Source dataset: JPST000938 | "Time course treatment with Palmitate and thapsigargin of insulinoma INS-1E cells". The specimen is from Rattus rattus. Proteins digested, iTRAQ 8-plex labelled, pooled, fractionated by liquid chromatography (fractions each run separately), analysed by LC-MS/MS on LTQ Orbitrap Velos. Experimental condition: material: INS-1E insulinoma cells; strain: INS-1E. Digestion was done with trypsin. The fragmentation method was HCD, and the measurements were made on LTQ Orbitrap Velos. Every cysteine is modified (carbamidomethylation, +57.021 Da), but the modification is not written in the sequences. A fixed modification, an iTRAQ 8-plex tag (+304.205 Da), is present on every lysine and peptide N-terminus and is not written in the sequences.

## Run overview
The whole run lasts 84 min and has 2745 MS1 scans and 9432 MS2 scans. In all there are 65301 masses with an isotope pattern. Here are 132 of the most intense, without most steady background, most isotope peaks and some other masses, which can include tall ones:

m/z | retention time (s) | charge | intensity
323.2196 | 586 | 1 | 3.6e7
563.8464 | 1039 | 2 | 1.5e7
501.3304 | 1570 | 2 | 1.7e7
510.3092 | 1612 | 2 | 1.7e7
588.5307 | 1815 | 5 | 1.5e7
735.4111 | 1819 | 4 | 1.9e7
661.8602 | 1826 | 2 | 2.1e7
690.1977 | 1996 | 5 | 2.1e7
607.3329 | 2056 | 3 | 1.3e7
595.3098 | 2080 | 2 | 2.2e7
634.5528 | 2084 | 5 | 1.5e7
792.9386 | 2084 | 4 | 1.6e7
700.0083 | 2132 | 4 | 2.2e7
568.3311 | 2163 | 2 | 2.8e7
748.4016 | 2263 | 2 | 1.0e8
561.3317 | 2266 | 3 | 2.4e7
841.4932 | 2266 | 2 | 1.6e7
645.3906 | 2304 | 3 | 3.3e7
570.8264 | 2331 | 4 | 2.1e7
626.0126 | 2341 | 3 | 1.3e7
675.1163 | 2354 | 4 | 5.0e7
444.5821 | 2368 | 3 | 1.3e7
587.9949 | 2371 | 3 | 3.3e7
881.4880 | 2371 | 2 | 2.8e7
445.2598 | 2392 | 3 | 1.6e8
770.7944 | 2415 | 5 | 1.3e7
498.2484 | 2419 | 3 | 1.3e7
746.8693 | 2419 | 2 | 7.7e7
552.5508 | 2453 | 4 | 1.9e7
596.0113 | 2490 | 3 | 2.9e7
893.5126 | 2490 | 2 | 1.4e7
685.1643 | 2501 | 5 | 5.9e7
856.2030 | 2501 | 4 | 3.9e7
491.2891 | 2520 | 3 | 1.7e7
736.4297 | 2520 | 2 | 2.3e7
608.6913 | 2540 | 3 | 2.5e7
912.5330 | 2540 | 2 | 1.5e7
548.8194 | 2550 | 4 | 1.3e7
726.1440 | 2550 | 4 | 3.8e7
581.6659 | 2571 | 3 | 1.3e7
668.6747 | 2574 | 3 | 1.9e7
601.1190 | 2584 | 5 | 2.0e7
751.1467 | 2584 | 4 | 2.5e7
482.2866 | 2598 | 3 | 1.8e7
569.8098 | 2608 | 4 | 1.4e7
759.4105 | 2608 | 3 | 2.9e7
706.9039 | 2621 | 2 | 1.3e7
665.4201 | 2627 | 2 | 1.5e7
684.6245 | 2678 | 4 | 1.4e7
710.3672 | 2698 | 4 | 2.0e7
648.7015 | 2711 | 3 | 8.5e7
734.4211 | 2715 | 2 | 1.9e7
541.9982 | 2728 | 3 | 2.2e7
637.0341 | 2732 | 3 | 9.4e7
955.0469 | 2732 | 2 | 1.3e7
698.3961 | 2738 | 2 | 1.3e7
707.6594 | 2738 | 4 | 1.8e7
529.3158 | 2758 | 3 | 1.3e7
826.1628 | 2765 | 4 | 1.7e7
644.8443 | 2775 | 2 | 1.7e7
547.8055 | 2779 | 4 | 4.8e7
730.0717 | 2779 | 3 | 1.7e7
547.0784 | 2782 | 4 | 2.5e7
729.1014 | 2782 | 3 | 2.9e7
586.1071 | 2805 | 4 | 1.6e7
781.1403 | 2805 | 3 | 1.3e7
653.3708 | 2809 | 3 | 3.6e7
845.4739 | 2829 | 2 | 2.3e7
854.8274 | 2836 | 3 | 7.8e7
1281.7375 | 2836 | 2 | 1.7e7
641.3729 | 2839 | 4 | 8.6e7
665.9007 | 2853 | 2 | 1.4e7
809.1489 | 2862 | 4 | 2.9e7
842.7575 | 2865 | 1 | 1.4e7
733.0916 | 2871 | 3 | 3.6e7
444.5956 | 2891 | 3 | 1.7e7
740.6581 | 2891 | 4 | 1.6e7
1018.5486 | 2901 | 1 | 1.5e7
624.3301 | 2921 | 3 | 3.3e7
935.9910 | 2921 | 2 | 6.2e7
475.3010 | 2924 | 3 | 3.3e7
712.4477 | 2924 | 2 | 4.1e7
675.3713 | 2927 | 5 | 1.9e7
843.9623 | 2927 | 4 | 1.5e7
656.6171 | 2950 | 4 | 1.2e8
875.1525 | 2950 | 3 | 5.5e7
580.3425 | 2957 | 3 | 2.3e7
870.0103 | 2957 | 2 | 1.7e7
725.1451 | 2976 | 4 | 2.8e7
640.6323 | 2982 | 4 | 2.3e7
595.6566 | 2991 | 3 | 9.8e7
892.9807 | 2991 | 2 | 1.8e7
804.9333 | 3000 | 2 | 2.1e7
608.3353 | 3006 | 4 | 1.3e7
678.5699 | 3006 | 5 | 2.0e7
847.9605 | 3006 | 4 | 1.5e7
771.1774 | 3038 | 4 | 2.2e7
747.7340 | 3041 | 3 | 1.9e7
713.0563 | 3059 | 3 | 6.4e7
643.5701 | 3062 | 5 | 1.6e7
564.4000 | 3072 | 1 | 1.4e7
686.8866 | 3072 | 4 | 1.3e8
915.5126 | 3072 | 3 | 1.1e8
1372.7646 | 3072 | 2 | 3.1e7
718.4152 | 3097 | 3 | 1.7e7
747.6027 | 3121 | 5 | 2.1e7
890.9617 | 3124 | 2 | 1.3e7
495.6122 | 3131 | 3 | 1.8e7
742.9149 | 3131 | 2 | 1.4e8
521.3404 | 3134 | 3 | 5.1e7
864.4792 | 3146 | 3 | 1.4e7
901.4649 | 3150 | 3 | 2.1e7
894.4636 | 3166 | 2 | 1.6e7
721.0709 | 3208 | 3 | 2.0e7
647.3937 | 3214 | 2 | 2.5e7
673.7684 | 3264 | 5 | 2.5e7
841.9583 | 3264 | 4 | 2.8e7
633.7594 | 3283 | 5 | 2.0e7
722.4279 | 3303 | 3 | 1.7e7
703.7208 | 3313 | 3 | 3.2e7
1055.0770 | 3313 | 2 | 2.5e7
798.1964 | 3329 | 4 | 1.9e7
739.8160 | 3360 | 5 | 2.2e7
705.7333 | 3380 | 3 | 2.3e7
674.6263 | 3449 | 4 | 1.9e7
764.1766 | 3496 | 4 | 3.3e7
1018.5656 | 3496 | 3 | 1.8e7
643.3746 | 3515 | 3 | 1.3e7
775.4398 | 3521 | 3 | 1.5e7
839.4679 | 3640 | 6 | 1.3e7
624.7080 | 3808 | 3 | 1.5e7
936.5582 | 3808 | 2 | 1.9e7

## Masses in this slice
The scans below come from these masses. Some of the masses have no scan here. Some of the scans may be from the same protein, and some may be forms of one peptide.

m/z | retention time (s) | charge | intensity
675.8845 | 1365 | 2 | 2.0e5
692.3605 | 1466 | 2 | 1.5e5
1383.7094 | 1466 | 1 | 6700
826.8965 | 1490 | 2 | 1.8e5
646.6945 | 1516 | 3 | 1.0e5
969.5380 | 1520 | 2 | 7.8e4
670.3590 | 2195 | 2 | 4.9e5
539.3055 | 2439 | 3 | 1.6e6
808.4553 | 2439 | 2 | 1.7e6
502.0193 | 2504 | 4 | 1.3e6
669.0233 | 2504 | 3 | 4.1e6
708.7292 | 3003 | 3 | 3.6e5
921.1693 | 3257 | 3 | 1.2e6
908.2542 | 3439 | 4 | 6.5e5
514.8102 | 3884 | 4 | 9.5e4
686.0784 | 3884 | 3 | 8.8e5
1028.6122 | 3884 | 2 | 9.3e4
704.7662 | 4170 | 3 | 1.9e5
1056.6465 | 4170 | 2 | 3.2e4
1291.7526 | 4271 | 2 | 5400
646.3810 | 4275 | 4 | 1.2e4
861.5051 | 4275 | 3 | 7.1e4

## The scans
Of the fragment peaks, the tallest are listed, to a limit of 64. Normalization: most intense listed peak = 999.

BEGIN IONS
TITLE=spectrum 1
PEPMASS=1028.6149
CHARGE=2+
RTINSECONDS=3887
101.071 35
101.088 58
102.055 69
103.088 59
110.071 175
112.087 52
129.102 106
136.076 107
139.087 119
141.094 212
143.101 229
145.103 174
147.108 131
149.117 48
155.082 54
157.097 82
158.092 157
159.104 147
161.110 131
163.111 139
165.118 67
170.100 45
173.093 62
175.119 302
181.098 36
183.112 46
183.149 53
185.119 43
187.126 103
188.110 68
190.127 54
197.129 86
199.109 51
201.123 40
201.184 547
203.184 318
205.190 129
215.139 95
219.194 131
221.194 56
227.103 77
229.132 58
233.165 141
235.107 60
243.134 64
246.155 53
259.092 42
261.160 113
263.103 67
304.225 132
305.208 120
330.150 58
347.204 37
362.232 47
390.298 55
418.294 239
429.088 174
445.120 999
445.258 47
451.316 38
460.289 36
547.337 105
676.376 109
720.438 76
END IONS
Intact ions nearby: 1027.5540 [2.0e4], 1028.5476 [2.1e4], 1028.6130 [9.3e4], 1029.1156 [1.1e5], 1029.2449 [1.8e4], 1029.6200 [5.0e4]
Marked peaks: 175.119 = y1, 418.294 = b1, 158.092 = y1-NH3, 305.208 = tag ion, 676.376 = b3, 547.337 = b2, 720.438 = y6, 102.055 = imm E, 229.132 = y2-NH3, 390.298 = a1, 246.155 = y2, 112.087 = imm R-NH3, 347.204 = y3, 460.289 = y4
Proposed peptide: IEEIKDFLLTAR
Probability: 99%
Could also be: none found

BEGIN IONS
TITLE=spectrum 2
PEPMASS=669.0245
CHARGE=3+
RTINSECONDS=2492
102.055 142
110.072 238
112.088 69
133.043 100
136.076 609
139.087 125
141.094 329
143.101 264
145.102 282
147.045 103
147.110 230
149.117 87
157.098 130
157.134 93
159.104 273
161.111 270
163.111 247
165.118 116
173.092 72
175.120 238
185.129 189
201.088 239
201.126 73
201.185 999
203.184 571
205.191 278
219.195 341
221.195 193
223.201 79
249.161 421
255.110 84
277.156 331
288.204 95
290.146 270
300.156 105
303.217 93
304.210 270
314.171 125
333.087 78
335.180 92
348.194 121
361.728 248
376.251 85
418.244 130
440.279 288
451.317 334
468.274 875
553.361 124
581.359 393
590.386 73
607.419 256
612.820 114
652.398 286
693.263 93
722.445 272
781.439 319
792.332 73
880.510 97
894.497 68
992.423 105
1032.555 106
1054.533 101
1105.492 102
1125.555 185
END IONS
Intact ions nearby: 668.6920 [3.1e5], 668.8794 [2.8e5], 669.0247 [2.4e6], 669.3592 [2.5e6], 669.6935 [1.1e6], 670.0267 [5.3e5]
Marked peaks: 468.274 = b1, 136.076 = imm Y, 581.359 = b2, 451.317 = y1, 781.439 = b4, 440.279 = a1, 652.398 = b3, 722.445 = y3, 304.210 = y2^2, 607.419 = y2, 361.728 = y3^2, 1125.555 = y7, 102.055 = imm E, 314.171 = int LAE, 553.361 = a2, 612.820 = y8^2, 300.156 = int AEV, 1054.533 = y6, 133.043 = imm C(cam), 880.510 = b5, 333.087 = int CGD, 590.386 = y2-NH3, 112.088 = imm R-NH3, 894.497 = y5
Proposed peptide: YLAEVACGDDRK
Probability: 99%
Could also be: none found

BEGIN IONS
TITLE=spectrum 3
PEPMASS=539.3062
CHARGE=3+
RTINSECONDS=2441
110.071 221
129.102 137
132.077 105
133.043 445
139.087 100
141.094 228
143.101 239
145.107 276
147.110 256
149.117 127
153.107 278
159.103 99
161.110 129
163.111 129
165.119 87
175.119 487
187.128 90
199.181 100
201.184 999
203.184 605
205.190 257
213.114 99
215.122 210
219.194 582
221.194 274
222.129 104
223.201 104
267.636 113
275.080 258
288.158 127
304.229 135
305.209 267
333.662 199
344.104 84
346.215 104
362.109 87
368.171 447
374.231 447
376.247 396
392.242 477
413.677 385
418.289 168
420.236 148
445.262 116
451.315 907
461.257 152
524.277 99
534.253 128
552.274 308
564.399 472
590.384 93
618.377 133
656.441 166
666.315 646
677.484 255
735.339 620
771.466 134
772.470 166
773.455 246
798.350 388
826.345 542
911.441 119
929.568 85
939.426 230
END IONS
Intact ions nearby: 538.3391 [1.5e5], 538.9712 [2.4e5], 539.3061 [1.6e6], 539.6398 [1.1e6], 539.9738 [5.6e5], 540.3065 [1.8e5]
Marked peaks: 451.315 = y1, 666.315 = b3, 826.345 = b4, 392.242 = b1, 564.399 = y2, 133.043 = imm C(cam), 798.350 = a4, 552.274 = b2, 305.209 = tag ion, 677.484 = y3, 939.426 = b5, 911.441 = a5, 524.277 = a2
Proposed peptide: SCNCLLLK
Probability: 98%
Could also be: none found

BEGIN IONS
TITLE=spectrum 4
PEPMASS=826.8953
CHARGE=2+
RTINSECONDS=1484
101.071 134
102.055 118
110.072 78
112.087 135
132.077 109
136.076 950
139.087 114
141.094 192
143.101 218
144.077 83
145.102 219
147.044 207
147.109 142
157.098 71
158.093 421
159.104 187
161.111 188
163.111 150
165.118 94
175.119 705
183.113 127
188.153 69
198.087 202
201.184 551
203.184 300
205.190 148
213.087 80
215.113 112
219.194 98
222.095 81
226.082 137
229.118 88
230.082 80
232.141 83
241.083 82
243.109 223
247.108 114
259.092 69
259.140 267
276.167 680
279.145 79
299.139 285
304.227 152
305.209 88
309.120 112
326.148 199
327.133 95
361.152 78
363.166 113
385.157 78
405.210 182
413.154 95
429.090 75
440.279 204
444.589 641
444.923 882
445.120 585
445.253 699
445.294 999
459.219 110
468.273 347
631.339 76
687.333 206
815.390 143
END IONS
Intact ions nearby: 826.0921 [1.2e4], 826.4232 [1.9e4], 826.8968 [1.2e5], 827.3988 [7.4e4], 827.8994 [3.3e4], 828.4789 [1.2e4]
Marked peaks: 136.076 = imm Y, 175.119 = y1, 276.167 = y2, 158.093 = y1-NH3, 468.273 = b1, 259.140 = y2-NH3, 440.279 = a1, 405.210 = y3, 112.087 = imm R-NH3, 101.071 = imm Q, 102.055 = imm E, 305.209 = tag ion, 631.339 = b2
Proposed peptide: YYM[+15.9949]NQVEETR
Probability: 99%
Could also be: none found

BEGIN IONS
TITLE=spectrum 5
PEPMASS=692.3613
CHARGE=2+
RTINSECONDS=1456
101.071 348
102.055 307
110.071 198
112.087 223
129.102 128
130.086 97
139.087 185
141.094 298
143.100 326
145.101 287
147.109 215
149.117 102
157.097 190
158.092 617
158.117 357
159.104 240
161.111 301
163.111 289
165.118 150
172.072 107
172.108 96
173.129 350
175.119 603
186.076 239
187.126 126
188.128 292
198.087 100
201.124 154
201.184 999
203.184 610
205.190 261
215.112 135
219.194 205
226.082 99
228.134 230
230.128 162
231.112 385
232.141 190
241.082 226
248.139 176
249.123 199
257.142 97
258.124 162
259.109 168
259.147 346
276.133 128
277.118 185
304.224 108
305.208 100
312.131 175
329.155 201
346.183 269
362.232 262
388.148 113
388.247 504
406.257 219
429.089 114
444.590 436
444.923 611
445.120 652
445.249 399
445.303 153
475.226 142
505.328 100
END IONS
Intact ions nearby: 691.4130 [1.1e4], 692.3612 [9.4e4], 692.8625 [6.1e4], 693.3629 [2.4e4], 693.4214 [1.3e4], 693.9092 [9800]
Marked peaks: 158.092 = y1-NH3, 175.119 = y1, 101.071 = imm Q, 102.055 = imm E, 346.183 = y3, 112.087 = imm R-NH3, 406.257 = b1, 329.155 = y3-NH3, 232.141 = y2, 475.226 = y4, 215.112 = y2-NH3, 505.328 = b2, 305.208 = tag ion
Proposed peptide: TVQFEENGR
Probability: 99%
Could also be: none found

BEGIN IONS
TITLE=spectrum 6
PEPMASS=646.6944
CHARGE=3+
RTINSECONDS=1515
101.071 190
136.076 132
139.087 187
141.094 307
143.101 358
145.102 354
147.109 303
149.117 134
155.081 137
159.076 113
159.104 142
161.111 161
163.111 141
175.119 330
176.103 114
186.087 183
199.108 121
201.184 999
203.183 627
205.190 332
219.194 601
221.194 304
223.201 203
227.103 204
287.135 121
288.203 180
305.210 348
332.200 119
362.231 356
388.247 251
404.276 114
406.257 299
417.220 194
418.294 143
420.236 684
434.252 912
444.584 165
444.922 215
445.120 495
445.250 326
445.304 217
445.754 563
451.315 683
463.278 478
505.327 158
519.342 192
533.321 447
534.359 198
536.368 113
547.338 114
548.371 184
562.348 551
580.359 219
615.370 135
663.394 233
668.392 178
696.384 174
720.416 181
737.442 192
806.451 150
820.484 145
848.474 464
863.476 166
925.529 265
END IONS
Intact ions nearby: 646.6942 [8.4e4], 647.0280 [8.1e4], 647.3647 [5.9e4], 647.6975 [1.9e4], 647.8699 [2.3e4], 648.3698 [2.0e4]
Marked peaks: 451.315 = y1, 562.348 = b3, 463.278 = b2, 848.474 = b6, 362.231 = b1, 305.210 = tag ion, 663.394 = b4, 580.359 = y2, 534.359 = a3, 101.071 = imm Q, 720.416 = b5, 863.476 = y5, 806.451 = y4, 820.484 = a6, 287.135 = int TGQ
Proposed peptide: GTVTGQVQGPEEK
Probability: 99%
Could also be: none found

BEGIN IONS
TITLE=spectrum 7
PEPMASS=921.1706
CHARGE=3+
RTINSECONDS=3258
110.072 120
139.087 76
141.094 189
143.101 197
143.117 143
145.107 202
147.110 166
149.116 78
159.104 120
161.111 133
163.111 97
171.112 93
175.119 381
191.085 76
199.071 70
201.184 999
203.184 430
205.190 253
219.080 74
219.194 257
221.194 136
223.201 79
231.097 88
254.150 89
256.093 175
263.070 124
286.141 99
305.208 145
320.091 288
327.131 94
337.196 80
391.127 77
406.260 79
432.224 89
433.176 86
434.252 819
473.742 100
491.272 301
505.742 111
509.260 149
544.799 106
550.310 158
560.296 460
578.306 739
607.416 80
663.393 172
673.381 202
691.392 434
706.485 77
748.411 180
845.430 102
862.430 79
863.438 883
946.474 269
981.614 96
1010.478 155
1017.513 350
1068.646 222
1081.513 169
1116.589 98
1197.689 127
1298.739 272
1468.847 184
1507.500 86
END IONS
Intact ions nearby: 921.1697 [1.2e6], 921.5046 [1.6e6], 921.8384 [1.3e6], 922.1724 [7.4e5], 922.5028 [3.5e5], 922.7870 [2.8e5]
Marked peaks: 863.438 = b6, 434.252 = b1, 578.306 = b3, 560.296 = b3-H2O, 691.392 = b4, 175.119 = y1, 1017.513 = b8-CH4SO, 491.272 = b2, 320.091 = int GDM[+15.9949], 1298.739 = y8, 946.474 = b7-CH4SO, 1068.646 = y6, 673.381 = b4-H2O, 1468.847 = y10, 748.411 = b5, 663.393 = a4, 1081.513 = b8, 550.310 = a3, 1010.478 = b7, 305.208 = tag ion, 143.117 = int IG-CO, 1197.689 = y7, 263.070 = int DM[+15.9949], 845.430 = b6-H2O, 286.141 = int IGD, 1116.589 = b9-CH4SO, 981.614 = y5, 171.112 = int IG, 231.097 = int TE, 433.176 = int IGDM[+15.9949], 607.416 = y2, 406.260 = a1, 706.485 = y3, 391.127 = int GDM[+15.9949]A, 191.085 = int M[+15.9949]A-CO, 219.080 = int M[+15.9949]A
Proposed peptide: EGSIGDM[+15.9949]AVLGITESFQVKR
Probability: 99%
Could also be: none found

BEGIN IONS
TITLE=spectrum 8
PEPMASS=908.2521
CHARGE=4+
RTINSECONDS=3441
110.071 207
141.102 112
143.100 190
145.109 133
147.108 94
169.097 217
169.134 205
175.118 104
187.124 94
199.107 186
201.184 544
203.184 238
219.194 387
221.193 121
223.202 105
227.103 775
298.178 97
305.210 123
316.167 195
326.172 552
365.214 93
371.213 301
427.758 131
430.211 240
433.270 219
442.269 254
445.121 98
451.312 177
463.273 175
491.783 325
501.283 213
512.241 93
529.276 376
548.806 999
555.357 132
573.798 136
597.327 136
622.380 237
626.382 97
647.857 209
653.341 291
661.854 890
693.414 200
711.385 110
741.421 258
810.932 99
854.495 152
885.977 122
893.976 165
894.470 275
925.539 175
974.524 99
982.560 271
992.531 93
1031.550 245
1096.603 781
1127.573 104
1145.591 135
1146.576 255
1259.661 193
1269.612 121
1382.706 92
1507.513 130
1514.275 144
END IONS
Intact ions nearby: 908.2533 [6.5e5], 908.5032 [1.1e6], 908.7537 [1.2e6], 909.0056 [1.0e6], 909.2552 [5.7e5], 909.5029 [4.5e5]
Marked peaks: 548.806 = b8^2, 661.854 = b10^2, 1096.603 = b8, 227.103 = int PE, 326.172 = int PEV, 529.276 = int PAFNV, 491.783 = b7^2, 371.213 = b4^2, 653.341 = b10-NH3^2, 894.470 = y15^2+i, 982.560 = b7, 741.421 = b4, 442.269 = b1, 1031.550 = y8, 430.211 = int PAFN, 622.380 = y3, 169.097 = int PA, 110.071 = imm H, 693.414 = y4, 316.167 = int PAF, 199.107 = int PE-CO, 451.312 = y1, 925.539 = b6, 463.273 = b6^2, 893.976 = y15^2, 854.495 = b5, 597.327 = b9^2, 1145.591 = y9, 555.357 = b2, 427.758 = b5^2, 305.210 = tag ion, 141.102 = int PA-CO, 711.385 = b11^2, 1127.573 = y9-H2O, 974.524 = y7, 626.382 = b3, 365.214 = int PVPA
Proposed peptide: HIADLAGNPEVILPVPAFNVINGGSHAGNK
Probability: 99%
Could also be: none found

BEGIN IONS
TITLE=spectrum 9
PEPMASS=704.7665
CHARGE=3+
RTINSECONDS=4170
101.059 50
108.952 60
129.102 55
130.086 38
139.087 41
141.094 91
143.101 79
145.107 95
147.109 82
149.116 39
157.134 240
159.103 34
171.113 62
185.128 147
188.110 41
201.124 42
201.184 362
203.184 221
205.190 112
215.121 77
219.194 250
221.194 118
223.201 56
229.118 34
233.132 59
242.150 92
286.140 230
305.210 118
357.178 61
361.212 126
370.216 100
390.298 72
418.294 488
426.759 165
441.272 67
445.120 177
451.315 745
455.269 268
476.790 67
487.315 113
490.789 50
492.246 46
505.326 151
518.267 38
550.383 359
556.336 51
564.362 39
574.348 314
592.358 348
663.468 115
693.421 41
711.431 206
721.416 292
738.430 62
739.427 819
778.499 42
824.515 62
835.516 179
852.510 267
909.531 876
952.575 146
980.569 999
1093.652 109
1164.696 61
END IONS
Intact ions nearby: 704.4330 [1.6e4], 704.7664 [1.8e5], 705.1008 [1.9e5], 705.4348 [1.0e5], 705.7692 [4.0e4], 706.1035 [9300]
Marked peaks: 980.569 = b7, 909.531 = b6, 739.427 = b4, 451.315 = y1, 418.294 = b1, 550.383 = y2, 592.358 = b3, 574.348 = b3-H2O, 721.416 = b4-H2O, 852.510 = b5, 157.134 = int AI-CO, 286.140 = int IGD, 711.431 = a4, 835.516 = y5, 505.326 = b2, 185.128 = int AI, 952.575 = a7, 305.210 = tag ion, 663.468 = y3, 487.315 = b2-H2O, 1093.652 = b8, 242.150 = int IGA, 390.298 = a1, 171.113 = int IG, 824.515 = a5, 357.178 = int AIGD, 1164.696 = b9, 778.499 = y4, 201.124 = int DL-CO, 564.362 = a3, 229.118 = int DL
Proposed peptide: LSSFIGAIAIGDLVK
Probability: 99%
Could also be: none found

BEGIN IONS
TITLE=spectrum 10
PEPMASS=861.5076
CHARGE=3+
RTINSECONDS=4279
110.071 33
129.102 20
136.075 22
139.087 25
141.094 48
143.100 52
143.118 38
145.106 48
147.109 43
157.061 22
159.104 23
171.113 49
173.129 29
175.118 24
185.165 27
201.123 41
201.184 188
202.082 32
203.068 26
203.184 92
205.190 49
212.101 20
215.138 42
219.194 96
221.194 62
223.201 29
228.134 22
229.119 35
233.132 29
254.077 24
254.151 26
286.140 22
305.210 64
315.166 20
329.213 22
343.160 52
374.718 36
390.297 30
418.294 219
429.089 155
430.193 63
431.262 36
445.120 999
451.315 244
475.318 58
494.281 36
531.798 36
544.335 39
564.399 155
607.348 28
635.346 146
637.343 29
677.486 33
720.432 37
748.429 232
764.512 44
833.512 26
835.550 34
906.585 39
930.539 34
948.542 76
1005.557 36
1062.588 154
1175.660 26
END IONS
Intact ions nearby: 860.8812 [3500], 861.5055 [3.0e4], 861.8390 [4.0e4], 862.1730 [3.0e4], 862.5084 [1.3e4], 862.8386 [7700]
Marked peaks: 451.315 = y1, 748.429 = b4, 418.294 = b1, 564.399 = y2, 1062.588 = b8, 635.346 = b3, 948.542 = b6, 305.210 = tag ion, 475.318 = b2, 343.160 = int GGLD, 764.512 = y4, 906.585 = y6, 720.432 = a4, 1005.557 = b7, 930.539 = b6-H2O, 835.550 = y5, 677.486 = y3, 202.082 = int SGG, 390.297 = a1, 607.348 = a3, 1175.660 = b9, 228.134 = int GGL, 286.140 = int GLD, 315.166 = int LSGG
Proposed peptide: IGCLLSGGLDSSLVAASLLK
Probability: 99%
Could also be: none found

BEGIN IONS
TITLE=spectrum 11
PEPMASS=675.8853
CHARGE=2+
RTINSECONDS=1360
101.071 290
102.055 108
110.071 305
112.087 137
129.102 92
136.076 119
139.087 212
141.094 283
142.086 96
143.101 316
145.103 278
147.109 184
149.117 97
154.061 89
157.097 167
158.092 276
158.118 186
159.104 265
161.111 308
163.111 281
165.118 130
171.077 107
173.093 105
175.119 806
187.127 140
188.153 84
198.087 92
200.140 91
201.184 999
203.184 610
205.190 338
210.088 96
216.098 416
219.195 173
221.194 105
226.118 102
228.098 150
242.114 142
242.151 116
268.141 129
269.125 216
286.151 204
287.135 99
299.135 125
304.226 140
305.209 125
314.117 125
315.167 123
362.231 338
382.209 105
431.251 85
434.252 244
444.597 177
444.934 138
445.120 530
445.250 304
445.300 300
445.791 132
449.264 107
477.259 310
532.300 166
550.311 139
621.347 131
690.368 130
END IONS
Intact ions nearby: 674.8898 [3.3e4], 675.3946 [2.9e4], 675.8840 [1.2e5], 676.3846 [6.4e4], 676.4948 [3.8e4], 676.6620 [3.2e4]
Marked peaks: 175.119 = y1, 362.231 = b1, 101.071 = imm Q, 158.092 = y1-NH3, 286.151 = y2-NH3, 532.300 = b3-H2O, 550.311 = b3, 112.087 = imm R-NH3, 621.347 = b4, 690.368 = b5-H2O, 305.209 = tag ion, 449.264 = b2, 431.251 = b2-H2O
Proposed peptide: GSTASQVLQR
Probability: 99%
Could also be: none found

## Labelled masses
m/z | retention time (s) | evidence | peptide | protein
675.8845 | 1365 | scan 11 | GSTASQVLQR | Slc25a3
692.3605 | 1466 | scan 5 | TVQFEENGR | Cct3
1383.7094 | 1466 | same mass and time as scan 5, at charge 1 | TVQFEENGR | Cct3
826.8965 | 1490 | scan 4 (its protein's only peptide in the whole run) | YYM[+15.9949]NQVEETR | Thop1 (rests on one peptide)
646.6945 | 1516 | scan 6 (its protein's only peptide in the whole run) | GTVTGQVQGPEEK | Acyp2 (rests on one peptide)
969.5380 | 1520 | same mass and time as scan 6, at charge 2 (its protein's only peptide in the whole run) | GTVTGQVQGPEEK | Acyp2 (rests on one peptide)
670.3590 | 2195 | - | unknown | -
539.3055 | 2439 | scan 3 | SCNCLLLK | Eno1
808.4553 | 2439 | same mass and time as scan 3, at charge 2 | SCNCLLLK | Eno1
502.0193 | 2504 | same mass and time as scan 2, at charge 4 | YLAEVACGDDRK | Ywhaq
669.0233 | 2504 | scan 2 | YLAEVACGDDRK | Ywhaq
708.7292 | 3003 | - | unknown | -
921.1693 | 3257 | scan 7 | EGSIGDM[+15.9949]AVLGITESFQVKR | Cct2
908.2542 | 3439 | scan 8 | HIADLAGNPEVILPVPAFNVINGGSHAGNK | Eno1
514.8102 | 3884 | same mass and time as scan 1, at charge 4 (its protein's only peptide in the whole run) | IEEIKDFLLTAR | Rpl38 (rests on one peptide)
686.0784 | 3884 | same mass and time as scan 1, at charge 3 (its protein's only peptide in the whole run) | IEEIKDFLLTAR | Rpl38 (rests on one peptide)
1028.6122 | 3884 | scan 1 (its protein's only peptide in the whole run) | IEEIKDFLLTAR | Rpl38 (rests on one peptide)
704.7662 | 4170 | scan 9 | LSSFIGAIAIGDLVK | Cct2
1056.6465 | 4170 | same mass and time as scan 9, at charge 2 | LSSFIGAIAIGDLVK | Cct2
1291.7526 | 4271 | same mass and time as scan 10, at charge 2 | IGCLLSGGLDSSLVAASLLK | Asns
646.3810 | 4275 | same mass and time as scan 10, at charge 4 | IGCLLSGGLDSSLVAASLLK | Asns
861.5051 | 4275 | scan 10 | IGCLLSGGLDSSLVAASLLK | Asns

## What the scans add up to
- Scans 3 and 8: 2 peptides of Alpha-enolase (Eno1, P04764, Rattus norvegicus). These scans cover residues 133-162 and 336-343 of its 434 residues.
- Scans 7 and 9: 2 peptides of T-complex protein 1 subunit beta (Cct2, Q5XIM9, Rattus norvegicus). These scans cover residues 26-40 and 482-501 of its 535 residues.